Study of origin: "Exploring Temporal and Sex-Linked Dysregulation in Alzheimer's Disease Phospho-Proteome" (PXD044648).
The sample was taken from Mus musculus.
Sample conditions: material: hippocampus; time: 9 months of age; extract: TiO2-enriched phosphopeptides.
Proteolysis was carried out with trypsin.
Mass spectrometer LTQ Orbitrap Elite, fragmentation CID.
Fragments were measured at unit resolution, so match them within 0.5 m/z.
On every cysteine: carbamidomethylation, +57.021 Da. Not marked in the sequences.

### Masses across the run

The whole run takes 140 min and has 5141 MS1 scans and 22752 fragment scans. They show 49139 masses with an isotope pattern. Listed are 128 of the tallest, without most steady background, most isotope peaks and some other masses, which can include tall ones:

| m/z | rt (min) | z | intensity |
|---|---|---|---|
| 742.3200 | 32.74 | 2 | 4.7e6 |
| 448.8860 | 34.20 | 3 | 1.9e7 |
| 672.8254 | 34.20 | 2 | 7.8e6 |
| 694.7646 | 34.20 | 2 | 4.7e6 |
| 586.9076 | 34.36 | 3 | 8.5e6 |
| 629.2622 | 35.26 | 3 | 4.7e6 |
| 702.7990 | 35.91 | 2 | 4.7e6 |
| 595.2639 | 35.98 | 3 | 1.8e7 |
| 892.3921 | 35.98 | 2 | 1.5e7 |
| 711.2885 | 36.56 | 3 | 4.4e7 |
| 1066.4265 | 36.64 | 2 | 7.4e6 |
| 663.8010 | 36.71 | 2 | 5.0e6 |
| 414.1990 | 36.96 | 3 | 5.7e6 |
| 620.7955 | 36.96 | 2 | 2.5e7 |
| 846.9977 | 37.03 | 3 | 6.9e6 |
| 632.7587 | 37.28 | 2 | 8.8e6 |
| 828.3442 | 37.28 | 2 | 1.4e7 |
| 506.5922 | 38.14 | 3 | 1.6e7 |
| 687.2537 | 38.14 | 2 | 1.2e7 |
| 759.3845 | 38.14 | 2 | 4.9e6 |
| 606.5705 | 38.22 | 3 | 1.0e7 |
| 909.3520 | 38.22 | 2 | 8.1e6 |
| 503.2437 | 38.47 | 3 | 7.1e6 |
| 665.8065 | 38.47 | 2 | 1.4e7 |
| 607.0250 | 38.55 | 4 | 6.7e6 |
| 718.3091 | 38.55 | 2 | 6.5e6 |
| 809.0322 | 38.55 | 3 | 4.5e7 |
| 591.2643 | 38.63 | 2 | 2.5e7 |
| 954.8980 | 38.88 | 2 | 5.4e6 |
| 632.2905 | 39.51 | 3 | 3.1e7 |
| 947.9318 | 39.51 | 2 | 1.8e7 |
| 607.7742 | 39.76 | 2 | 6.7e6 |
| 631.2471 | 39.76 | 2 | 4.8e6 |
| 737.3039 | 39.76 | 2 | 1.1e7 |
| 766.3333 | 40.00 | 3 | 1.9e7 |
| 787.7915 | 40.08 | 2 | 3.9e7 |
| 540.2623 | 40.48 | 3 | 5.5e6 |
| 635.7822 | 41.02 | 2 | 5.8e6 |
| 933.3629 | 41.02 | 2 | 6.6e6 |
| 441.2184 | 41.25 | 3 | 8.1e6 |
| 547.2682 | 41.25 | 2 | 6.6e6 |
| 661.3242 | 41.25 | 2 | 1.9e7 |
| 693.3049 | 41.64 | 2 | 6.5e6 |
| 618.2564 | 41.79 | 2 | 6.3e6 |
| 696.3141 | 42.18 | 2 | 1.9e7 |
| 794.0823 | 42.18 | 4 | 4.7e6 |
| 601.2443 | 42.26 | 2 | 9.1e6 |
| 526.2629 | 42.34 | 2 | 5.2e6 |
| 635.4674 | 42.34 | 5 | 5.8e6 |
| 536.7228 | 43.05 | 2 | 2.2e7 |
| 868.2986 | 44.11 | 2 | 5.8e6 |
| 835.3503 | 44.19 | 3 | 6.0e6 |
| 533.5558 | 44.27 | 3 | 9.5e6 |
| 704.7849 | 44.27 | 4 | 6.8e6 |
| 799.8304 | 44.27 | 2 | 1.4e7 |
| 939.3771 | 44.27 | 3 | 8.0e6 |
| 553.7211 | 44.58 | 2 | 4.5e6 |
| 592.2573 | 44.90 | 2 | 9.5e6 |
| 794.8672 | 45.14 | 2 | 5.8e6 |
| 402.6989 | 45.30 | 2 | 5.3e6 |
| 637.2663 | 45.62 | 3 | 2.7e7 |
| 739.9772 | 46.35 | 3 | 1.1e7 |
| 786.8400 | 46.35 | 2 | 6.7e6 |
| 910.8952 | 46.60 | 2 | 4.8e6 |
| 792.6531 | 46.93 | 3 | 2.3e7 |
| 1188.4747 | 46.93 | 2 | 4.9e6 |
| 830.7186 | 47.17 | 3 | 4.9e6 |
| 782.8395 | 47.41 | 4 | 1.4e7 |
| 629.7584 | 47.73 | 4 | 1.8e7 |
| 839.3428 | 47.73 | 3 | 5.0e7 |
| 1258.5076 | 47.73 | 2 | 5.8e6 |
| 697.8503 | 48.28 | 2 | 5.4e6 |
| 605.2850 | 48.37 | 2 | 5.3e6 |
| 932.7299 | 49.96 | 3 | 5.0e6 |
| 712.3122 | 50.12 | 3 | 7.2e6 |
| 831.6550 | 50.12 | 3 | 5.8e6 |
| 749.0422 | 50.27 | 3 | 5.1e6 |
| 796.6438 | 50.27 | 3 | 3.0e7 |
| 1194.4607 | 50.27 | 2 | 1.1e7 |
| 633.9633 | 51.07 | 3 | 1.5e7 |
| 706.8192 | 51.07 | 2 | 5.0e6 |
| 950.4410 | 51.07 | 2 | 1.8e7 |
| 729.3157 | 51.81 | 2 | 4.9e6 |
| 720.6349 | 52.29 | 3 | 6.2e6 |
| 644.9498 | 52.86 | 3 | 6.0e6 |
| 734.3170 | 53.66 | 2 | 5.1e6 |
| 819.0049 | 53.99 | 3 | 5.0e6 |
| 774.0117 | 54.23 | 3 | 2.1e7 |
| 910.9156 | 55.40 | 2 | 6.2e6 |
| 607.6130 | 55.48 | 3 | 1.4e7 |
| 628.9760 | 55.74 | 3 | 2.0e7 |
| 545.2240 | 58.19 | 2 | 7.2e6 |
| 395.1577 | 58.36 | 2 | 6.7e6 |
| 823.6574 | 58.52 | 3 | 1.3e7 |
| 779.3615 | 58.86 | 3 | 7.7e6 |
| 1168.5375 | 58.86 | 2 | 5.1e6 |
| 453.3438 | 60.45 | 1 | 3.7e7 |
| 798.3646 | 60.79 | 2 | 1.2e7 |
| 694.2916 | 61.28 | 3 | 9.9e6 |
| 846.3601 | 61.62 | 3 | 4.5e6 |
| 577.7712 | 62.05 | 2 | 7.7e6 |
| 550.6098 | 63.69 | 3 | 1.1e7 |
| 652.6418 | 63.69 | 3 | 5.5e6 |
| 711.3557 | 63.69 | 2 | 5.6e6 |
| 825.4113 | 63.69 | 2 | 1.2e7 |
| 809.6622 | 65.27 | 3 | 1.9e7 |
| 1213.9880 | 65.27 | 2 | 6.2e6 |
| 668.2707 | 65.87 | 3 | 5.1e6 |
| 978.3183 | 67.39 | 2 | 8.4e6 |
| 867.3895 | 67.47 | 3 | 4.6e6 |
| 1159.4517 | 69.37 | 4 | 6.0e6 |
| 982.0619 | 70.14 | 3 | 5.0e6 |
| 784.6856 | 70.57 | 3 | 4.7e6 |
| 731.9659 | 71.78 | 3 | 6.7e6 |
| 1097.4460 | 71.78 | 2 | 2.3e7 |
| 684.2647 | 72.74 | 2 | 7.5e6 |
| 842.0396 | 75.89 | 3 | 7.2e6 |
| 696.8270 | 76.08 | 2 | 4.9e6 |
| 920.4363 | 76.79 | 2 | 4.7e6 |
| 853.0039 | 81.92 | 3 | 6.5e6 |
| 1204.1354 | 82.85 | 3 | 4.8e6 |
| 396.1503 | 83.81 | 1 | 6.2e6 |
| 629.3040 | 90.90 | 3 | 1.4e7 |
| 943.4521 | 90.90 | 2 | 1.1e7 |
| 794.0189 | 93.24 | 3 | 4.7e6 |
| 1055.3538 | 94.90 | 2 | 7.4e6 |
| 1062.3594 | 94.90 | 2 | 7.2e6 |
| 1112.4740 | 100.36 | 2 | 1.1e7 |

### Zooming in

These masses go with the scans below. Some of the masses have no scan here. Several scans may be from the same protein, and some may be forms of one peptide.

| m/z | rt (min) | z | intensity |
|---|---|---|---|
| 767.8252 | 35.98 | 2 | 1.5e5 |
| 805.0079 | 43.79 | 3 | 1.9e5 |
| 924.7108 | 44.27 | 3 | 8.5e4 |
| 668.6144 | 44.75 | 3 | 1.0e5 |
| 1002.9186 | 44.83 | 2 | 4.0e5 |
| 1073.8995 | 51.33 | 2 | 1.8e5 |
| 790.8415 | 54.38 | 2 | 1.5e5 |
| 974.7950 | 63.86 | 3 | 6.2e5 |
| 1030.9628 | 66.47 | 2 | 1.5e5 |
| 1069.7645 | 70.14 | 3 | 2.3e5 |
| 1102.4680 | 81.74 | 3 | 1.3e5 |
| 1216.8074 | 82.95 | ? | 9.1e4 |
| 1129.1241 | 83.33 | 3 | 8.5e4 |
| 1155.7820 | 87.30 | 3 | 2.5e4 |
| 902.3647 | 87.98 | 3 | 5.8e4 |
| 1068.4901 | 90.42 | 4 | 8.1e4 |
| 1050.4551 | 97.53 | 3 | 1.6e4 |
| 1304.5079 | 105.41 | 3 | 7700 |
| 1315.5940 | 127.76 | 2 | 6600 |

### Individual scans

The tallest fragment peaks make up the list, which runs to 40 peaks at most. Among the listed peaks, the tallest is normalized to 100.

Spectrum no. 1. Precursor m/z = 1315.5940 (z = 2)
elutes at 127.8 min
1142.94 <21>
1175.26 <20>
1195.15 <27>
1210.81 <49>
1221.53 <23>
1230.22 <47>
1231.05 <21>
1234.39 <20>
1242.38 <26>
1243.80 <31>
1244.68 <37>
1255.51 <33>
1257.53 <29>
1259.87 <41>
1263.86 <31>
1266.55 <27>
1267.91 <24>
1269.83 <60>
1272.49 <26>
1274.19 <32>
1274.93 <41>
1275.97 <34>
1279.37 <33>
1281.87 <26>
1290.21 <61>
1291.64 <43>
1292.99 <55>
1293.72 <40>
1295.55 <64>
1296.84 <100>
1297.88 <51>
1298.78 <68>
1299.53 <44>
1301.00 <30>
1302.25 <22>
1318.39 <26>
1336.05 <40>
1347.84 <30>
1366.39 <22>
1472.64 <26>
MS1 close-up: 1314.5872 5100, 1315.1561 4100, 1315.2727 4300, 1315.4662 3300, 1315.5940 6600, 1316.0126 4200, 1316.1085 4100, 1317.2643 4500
Fragment assignments: -
Hits: none found

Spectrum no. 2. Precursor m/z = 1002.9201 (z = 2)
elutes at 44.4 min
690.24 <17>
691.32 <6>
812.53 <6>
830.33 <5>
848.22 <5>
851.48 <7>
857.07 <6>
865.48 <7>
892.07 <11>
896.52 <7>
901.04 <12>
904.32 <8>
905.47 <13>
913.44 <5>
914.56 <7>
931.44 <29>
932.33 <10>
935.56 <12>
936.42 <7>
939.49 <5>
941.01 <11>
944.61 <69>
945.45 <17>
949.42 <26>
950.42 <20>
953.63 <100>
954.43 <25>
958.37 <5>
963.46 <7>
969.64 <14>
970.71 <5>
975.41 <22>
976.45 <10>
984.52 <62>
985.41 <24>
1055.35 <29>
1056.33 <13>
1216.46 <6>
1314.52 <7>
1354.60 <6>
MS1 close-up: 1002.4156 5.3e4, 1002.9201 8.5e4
Fragment assignments: -
Hits: no reliable match

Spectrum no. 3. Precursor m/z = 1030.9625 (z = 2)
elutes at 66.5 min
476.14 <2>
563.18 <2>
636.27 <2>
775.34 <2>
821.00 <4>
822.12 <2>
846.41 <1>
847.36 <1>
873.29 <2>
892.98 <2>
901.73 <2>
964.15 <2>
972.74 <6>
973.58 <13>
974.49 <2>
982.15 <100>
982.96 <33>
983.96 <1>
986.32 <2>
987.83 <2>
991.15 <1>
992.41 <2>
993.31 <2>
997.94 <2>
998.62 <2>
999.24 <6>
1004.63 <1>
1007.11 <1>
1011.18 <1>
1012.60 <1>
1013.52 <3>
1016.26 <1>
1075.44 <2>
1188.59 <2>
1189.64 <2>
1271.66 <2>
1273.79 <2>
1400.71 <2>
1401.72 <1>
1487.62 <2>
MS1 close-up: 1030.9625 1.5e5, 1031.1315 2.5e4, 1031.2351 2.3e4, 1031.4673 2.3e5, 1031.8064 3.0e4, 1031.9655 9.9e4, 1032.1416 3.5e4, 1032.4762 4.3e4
Fragment assignments: y7 = 846.41, y9 = 1075.44, y12 = 1400.71, b8 = 986.32, b4-H3PO4 = 476.14, b5-H3PO4 = 563.18, p-H3PO4^2 = 982.15, y12 isotope = 1401.72
Hits:
#1 RSYS[+79.9663]SPDITQALQEEEK 35%
#2 RS[+79.9663]YSSPDITQALQEEEK 30%
#3 RSYSS[+79.9663]PDITQALQEEEK 30%
Source protein: Ubiquitin carboxyl-terminal hydrolase 8 (Usp8, Q80U87)

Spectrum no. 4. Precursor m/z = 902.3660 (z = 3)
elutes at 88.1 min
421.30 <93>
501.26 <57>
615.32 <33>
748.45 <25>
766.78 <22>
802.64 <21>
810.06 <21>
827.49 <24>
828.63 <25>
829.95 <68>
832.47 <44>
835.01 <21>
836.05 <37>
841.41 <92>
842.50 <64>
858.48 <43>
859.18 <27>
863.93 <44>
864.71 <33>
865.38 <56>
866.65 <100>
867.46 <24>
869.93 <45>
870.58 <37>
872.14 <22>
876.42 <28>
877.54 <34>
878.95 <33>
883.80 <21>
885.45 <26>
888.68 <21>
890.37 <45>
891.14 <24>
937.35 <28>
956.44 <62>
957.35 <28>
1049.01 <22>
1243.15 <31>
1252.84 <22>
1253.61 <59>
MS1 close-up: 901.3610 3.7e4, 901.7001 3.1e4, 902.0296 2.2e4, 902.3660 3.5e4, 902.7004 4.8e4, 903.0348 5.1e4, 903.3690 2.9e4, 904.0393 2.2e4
Fragment assignments: y5 = 501.26, y6 = 615.32, y8 = 841.41, y8^2 = 421.30, y9 = 956.44, y18^2 = 937.35, y24^2 = 1252.84, b8 = 832.47, y18-H3PO4^2 = 888.68, b18-H3PO4^2 = 883.80, p-H3PO4^3 = 869.93, y8 isotope = 842.50, y9 isotope = 957.35
Hits:
#1 [+42.0106]-ASPGSGFWS[+79.9663]FGSEDGSADPENPGTAR 30%
#2 [+42.0106]-ASPGSGFWSFGSEDGS[+79.9663]ADPENPGTAR 15%
#3 [+42.0106]-ASPGSGFWSFGS[+79.9663]EDGSADPENPGTAR 10%
Source protein: Glutamate decarboxylase 2 (Gad2, P48320), if the peptide is right

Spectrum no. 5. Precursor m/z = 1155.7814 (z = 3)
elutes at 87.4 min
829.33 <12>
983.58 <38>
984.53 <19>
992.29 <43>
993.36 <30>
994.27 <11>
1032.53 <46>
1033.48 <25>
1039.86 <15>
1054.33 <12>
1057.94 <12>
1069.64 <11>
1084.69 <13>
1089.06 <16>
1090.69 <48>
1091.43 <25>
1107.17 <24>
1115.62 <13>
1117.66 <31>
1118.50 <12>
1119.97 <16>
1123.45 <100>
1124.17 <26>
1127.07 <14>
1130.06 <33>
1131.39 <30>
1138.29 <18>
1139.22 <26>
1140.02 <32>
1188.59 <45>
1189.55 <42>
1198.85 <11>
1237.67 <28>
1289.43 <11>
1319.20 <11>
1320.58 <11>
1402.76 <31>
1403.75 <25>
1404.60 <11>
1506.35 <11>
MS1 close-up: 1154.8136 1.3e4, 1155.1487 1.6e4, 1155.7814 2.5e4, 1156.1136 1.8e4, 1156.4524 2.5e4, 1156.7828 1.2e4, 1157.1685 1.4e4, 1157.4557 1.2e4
Fragment assignments: y14 = 1138.29, y25^2 = 1032.53, y26^2 = 1089.06, y27^2 = 1139.22, y29^2 = 1237.67, y30^2 = 1319.20, b6 = 829.33, b7 = 992.29, b10 = 1289.43, b11 = 1402.76, y26-H3PO4^2 = 1039.86, y27-H3PO4^2 = 1090.69, b21-H2O^2 = 1127.07, b22-H3PO4^2 = 1115.62, y24^2 or y25-H3PO4^2 = 983.58, b9 or y29-H3PO4^2 = 1188.59, p-H3PO4^3 = 1123.45, b7 isotope = 993.36, b11 isotope = 1403.75
Hits:
#1 HFTEQWYPVTLPTGS[+79.9663]GGSGGMGSGGGGGS[+79.9663]GGGS[+79.9663]GGK 15%
#2 HFTEQWYPVTLPTGSGGS[+79.9663]GGMGSGGGGGS[+79.9663]GGGS[+79.9663]GGK 10%
#3 HFTEQWYPVTLPTGS[+79.9663]GGS[+79.9663]GGMGSGGGGGSGGGS[+79.9663]GGK 5%
#4 HFTEQWYPVTLPTGS[+79.9663]GGS[+79.9663]GGMGSGGGGGS[+79.9663]GGGSGGK 5%
Source protein: Ras/Rap GTPase-activating protein SynGAP (Syngap1, F6SEU4), if the peptide is right

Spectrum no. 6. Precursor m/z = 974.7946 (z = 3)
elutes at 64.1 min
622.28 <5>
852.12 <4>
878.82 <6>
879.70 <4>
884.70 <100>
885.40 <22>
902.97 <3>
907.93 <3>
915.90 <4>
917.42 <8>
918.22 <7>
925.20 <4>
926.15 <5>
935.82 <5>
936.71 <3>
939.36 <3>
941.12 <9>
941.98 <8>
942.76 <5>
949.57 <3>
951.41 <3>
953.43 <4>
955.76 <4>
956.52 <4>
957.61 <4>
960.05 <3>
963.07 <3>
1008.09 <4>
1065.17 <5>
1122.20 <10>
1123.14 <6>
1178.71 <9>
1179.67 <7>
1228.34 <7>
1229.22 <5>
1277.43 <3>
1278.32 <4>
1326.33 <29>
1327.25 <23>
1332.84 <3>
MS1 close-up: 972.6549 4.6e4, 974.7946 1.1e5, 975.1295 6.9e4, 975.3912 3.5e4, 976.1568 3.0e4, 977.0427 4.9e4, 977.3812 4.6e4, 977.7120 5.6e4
Fragment assignments: y18^2 = 1008.09, y19^2 = 1065.17, y20^2 = 1122.20, y21^2 = 1178.71, y24^2 = 1326.33, y24^3 = 884.70, y5-H2O = 622.28, y9-H3PO4 = 885.40
Hits:
#1 GNVPVVLNNPYSENEQSPASGKQS[+79.9663]PTK at M+1 45%
#2 GNVPVVLNNPYSENEQS[+79.9663]PASGKQSPTK at M+1 20%
#3 GNVPVVLNNPYSENEQSPAS[+79.9663]GKQSPTK at M+1 5%
Source protein: Nitric oxide synthase 1 (Nos1, Q9Z0J4), if the peptide is right

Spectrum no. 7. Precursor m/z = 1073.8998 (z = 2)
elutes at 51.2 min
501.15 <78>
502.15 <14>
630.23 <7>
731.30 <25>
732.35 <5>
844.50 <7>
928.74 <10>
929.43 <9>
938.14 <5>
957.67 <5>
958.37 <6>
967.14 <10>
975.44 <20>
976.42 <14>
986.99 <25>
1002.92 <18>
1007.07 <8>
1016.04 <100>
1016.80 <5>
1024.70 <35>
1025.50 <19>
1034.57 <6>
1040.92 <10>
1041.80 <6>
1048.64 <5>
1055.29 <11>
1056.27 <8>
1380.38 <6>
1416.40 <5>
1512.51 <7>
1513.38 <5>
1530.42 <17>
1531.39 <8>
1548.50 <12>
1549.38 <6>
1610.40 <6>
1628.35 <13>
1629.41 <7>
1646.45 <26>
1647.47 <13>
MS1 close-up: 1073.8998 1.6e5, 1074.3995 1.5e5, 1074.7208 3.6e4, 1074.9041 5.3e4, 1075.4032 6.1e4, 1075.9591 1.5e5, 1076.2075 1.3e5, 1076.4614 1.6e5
Fragment assignments: y4 = 501.15, y5 = 630.23, y6 = 731.30, y7 = 844.50, y11 = 1380.38, y16^2 = 986.99, b12 = 1416.40, b14 = 1646.45, y15-H2O^2 = 929.43, b14-H3PO4 = 1548.50, b14-H2O = 1628.35, p-H3PO4^2 = 1024.70, y4 isotope = 502.15, y6 isotope = 732.35, b14-H3PO4 isotope = 1549.38, b14-H2O isotope = 1629.41, b14 isotope = 1647.47
Hits:
#1 SSPAYCTS[+79.9663]SS[+79.9663]DITEPEQK 15%
#2 SSPAYCTSS[+79.9663]S[+79.9663]DITEPEQK 15%
#3 SSPAYCTS[+79.9663]S[+79.9663]SDITEPEQK 10%
#4 SS[+79.9663]PAYCTSSS[+79.9663]DITEPEQK 10%
Source protein: Ras/Rap GTPase-activating protein SynGAP (Syngap1, F6SEU4), if the peptide is right

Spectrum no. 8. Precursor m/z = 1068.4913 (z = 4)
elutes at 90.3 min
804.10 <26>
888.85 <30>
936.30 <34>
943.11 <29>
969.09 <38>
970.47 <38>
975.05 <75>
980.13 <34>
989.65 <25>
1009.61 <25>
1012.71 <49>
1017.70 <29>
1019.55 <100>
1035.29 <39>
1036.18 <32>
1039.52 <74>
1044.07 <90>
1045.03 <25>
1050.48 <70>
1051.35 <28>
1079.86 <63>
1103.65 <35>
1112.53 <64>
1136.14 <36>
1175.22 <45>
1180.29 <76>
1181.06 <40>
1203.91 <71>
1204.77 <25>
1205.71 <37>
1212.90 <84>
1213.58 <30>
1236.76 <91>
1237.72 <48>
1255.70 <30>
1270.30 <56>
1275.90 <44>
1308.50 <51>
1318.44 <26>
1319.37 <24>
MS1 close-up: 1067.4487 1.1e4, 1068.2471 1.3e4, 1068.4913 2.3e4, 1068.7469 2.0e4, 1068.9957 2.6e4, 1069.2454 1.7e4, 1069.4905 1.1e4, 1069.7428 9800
Fragment assignments: -
Hits: none found

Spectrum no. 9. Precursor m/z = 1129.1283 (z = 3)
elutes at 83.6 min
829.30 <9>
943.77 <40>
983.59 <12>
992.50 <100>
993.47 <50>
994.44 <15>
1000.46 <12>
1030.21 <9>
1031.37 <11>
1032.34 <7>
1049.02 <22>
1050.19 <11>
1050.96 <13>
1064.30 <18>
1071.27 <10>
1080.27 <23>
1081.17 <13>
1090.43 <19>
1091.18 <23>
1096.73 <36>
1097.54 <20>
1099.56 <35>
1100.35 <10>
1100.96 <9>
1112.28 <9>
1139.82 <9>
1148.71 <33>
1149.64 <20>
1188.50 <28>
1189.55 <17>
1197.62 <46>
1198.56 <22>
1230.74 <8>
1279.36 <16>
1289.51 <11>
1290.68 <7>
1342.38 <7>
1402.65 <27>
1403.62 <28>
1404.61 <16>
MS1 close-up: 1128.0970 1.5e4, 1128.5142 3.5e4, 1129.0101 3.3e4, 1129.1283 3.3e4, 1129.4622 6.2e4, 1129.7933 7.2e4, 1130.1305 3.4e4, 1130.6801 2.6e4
Fragment assignments: y24^2 = 943.77, y26^2 = 1049.02, y27^2 = 1099.56, y29^2 = 1197.62, y30^2 = 1279.36, b6 = 829.30, b9 = 1188.50, b10 = 1289.51, b11 = 1402.65, y18-H3PO4 = 1342.38, y25^2 or b7 = 992.50, y28^2 or y29-H3PO4^2 = 1148.71, p-H3PO4^3 = 1096.73, b9 isotope = 1189.55, b10 isotope = 1290.68, b11 isotope = 1403.62
Hits:
#1 HFTEQWYPVTLPTGSGGSGGMGSGGGGGS[+79.9663]GGGS[+79.9663]GGK 20%
#2 HFTEQWYPVTLPTGSGGSGGMGS[+79.9663]GGGGGSGGGS[+79.9663]GGK 10%
#3 HFTEQWYPVTLPTGSGGSGGMGS[+79.9663]GGGGGS[+79.9663]GGGSGGK 10%
#4 HFTEQWYPVTLPTGS[+79.9663]GGSGGMGSGGGGGSGGGS[+79.9663]GGK 5%
Source protein: Ras/Rap GTPase-activating protein SynGAP (Syngap1, F6SEU4), if the peptide is right

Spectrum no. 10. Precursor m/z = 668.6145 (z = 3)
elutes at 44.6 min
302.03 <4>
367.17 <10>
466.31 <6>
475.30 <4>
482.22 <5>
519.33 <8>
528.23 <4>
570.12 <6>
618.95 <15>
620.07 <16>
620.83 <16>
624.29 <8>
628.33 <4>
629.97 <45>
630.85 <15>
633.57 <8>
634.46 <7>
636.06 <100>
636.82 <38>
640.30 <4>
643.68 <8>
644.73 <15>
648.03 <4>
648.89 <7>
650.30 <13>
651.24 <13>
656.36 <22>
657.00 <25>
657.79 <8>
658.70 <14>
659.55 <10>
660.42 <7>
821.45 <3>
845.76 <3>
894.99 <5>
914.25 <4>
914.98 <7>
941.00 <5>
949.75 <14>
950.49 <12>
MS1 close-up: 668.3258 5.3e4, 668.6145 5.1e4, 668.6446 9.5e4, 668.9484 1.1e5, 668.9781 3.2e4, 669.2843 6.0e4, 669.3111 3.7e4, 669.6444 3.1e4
Fragment assignments: b6 = 650.30, b15^2 = 821.45, b18^2 = 949.75, b4-NH3 = 367.17, b12-H2O^2 = 648.89, b18-H2O^2 = 941.00, p-H3PO4^3 = 636.06
Hits:
#1 KPASVS[+79.9663]PTTPTS[+79.9663]PTEGEAS 30%
#2 KPASVS[+79.9663]PTT[+79.9663]PTSPTEGEAS 15%
#3 KPASVSPTT[+79.9663]PTS[+79.9663]PTEGEAS 10%
#4 KPAS[+79.9663]VSPTTPTS[+79.9663]PTEGEAS 5%
Source protein: Cytoplasmic dynein 1 light intermediate chain 1 (Dync1li1, Q8R1Q8), if the peptide is right

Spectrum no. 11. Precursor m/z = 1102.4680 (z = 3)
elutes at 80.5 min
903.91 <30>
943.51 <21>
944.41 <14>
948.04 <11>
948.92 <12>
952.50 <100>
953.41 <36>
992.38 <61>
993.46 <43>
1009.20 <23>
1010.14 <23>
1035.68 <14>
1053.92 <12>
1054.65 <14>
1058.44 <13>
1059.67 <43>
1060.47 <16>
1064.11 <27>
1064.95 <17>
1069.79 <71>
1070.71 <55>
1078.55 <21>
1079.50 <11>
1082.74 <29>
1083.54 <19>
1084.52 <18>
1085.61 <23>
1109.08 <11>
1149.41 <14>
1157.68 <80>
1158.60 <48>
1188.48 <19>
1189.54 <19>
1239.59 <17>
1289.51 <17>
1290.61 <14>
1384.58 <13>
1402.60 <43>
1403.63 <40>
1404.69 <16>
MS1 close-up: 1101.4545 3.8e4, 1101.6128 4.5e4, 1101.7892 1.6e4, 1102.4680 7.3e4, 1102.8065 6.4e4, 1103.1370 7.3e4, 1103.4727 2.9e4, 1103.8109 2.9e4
Fragment assignments: y14 = 1058.44, y24^2 = 903.91, y25^2 = 952.50, y26^2 = 1009.20, y27^2 = 1059.67, y28^2 = 1109.08, y29^2 = 1157.68, b7 = 992.38, b9 = 1188.48, b10 = 1289.51, b11 = 1402.60, b11-H2O = 1384.58, p-H3PO4^3 = 1069.79, b7 isotope = 993.46, b10 isotope = 1290.61, b11 isotope = 1403.63
Hits:
#1 HFTEQWYPVTLPTGSGGSGGMGSGGGGGS[+79.9663]GGGSGGK 15%
#2 HFTEQWYPVTLPTGSGGSGGMGSGGGGGSGGGS[+79.9663]GGK 15%
#3 HFTEQWYPVTLPTGSGGSGGMGS[+79.9663]GGGGGSGGGSGGK 10%
#4 HFTEQWYPVTLPTGSGGS[+79.9663]GGMGSGGGGGSGGGSGGK 10%
Source protein: Ras/Rap GTPase-activating protein SynGAP (Syngap1, F6SEU4), if the peptide is right

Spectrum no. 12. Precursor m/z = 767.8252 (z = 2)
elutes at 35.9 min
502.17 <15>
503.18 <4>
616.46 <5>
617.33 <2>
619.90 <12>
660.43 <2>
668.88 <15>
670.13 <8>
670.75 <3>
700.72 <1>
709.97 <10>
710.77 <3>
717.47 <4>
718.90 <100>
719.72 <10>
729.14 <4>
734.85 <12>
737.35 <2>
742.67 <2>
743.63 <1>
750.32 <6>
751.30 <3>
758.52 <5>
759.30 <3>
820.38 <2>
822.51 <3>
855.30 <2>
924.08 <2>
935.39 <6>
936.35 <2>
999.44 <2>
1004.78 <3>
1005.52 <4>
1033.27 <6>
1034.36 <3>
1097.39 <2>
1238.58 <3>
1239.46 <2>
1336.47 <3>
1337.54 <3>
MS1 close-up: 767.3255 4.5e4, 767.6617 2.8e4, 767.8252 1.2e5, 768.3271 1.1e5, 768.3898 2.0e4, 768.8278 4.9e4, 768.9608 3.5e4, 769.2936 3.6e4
Fragment assignments: y4 = 502.17, y9 = 1097.39, y12 = 1336.47, y12^2 = 668.88, y13^2 = 717.47, b10 = 1033.27, y9-H3PO4 = 999.44, y12-H3PO4 = 1238.58, y12-H3PO4^2 = 619.90, b9-H3PO4 = 820.38, b10-H3PO4 = 935.39, p-H3PO4^2 = 718.90, y4 isotope = 503.18, b10-H3PO4 isotope = 936.35, b10 isotope = 1034.36, y12 isotope = 1337.54
Hits:
#1 TPPAANQAS[+79.9663]DPEEK 99%
Source protein: Purkinje cell protein 4-like protein 1 (Pcp4l1, Q6W8Q3)

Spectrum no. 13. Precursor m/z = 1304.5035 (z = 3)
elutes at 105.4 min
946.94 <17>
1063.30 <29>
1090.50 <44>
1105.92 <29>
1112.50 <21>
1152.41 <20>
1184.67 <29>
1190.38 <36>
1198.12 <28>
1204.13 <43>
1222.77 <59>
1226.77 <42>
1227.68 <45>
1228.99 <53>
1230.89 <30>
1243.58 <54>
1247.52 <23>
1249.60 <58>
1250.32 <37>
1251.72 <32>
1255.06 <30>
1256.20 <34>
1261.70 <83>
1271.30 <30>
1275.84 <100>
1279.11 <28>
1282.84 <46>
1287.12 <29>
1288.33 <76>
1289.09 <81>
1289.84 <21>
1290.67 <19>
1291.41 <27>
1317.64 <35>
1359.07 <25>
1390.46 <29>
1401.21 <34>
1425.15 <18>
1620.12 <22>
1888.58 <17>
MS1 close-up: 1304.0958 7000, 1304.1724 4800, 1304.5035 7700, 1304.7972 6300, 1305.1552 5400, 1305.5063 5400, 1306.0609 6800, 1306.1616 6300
Fragment assignments: -
Hits: no reliable match

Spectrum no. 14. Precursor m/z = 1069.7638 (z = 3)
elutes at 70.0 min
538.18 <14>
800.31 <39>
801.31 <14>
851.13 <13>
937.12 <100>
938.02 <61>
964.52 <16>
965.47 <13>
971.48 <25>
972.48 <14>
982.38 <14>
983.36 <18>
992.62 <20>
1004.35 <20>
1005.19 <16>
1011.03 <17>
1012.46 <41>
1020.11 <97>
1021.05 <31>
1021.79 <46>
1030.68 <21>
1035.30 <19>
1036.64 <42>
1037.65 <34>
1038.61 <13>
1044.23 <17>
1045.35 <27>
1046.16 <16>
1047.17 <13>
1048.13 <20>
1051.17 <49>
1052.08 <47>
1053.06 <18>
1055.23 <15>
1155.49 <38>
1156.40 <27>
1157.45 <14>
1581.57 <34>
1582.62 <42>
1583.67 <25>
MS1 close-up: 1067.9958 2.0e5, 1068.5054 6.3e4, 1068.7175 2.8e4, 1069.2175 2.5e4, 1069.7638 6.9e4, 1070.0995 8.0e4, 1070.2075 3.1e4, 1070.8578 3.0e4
Fragment assignments: -
Hits: no peptide assigned

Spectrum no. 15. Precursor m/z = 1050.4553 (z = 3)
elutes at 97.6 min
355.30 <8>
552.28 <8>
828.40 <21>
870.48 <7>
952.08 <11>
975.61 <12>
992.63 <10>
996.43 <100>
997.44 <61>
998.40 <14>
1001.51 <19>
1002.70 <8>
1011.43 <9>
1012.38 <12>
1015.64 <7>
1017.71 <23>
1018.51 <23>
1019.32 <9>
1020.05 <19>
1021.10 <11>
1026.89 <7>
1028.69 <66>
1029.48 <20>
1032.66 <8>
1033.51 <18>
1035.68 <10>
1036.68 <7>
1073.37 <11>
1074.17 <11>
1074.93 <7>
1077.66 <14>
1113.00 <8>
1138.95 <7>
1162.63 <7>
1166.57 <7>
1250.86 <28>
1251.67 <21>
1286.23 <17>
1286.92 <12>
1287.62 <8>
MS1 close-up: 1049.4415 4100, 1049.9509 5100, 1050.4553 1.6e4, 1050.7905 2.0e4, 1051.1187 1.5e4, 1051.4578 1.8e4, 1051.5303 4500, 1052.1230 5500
Fragment assignments: y6 = 828.40, y8 = 996.43, y10 = 1166.57, y21^2 = 1250.86, y22^2 = 1286.23, y27^3 = 1026.89, b18^2 = 992.63, b20^2 = 1077.66, b7-H3PO4 = 552.28, b20-H3PO4^2 = 1028.69, b22-H3PO4^2 = 1113.00, b19-NH3^2 or b19-H2O^2 = 1012.38, y18^2 or a11 = 1073.37, y8 isotope = 997.44
Hits:
#1 AGS[+79.9663]PGEAPEKPPFCDFSEGLPAPMDFYR 90%
Source protein: Pleckstrin homology domain-containing family M member 2 (Plekhm2, Q80TQ5)

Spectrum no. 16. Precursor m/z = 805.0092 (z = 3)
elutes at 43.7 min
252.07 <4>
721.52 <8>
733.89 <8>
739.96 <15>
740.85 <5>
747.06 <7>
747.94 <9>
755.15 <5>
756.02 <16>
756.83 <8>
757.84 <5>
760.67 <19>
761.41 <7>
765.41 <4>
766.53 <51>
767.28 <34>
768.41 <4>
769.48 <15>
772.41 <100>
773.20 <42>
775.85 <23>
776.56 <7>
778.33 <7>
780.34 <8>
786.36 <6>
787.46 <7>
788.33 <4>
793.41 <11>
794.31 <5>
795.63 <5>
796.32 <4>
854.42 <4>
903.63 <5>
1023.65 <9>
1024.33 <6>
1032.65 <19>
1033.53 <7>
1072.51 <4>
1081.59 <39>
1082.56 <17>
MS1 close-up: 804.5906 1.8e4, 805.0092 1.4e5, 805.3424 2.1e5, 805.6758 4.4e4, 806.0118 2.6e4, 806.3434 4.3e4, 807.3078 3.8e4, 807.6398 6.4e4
Fragment assignments: y9 = 786.36, y18^2 = 903.63, y22^2 = 1081.59, y23^3 = 767.28, b2 = 252.07, y18-H3PO4^2 = 854.42, y22-H2O^2 = 1072.51, b8-H3PO4 = 778.33, b15-H3PO4^2 = 765.41, y16-H2O^2 or y16-NH3^2 = 760.67, y16^2 or y9-NH3 = 769.48, y22-H3PO4^2 or y21^2 = 1032.65, p-H3PO4^3 = 772.41
Hits:
#1 NHPGSDTS[+79.9663]PEAEASS[+79.9663]GGGGVALKK 35%
#2 NHPGSDTS[+79.9663]PEAEAS[+79.9663]SGGGGVALKK 30%
#3 NHPGS[+79.9663]DTSPEAEASS[+79.9663]GGGGVALKK 5%
#4 NHPGSDT[+79.9663]SPEAEASS[+79.9663]GGGGVALKK 5%
Source protein: Large neutral amino acids transporter small subunit 2 (Slc7a8, Q9QXW9), if the peptide is right

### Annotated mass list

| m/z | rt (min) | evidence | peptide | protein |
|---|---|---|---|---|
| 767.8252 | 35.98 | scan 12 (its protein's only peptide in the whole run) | TPPAANQAS[+79.9663]DPEEK | Pcp4l1 (rests on one peptide) |
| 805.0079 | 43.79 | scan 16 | NHPGSDTS[+79.9663]PEAEASS[+79.9663]GGGGVALKK (only a guess) | Slc7a8, if the peptide is right |
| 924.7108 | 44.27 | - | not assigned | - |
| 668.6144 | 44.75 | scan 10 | KPASVS[+79.9663]PTTPTS[+79.9663]PTEGEAS (only a guess) | Dync1li1, if the peptide is right |
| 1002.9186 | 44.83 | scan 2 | not assigned | - |
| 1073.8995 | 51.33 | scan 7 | SSPAYCTS[+79.9663]SS[+79.9663]DITEPEQK (only a guess) | Syngap1, if the peptide is right |
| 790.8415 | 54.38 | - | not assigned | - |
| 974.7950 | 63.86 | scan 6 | GNVPVVLNNPYSENEQSPASGKQS[+79.9663]PTK at M+1 (only a guess) | Nos1, if the peptide is right |
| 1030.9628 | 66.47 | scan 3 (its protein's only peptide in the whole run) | RSYS[+79.9663]SPDITQALQEEEK (site uncertain) | Usp8 (rests on one peptide) |
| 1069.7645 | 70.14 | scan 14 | not assigned | - |
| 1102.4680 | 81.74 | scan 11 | HFTEQWYPVTLPTGSGGSGGMGSGGGGGS[+79.9663]GGGSGGK (only a guess) | Syngap1, if the peptide is right |
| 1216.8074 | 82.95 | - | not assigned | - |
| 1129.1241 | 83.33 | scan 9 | HFTEQWYPVTLPTGSGGSGGMGSGGGGGS[+79.9663]GGGS[+79.9663]GGK (only a guess) | Syngap1, if the peptide is right |
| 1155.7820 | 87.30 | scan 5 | HFTEQWYPVTLPTGS[+79.9663]GGSGGMGSGGGGGS[+79.9663]GGGS[+79.9663]GGK (only a guess) | Syngap1, if the peptide is right |
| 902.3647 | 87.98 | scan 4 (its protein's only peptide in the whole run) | [+42.0106]-ASPGSGFWS[+79.9663]FGSEDGSADPENPGTAR (only a guess) | Gad2, if the peptide is right (rests on one peptide) |
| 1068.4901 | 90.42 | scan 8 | not assigned | - |
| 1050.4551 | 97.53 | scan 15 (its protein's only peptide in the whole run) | AGS[+79.9663]PGEAPEKPPFCDFSEGLPAPMDFYR | Plekhm2 (rests on one peptide) |
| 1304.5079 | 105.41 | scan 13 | not assigned | - |
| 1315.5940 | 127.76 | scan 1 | not assigned | - |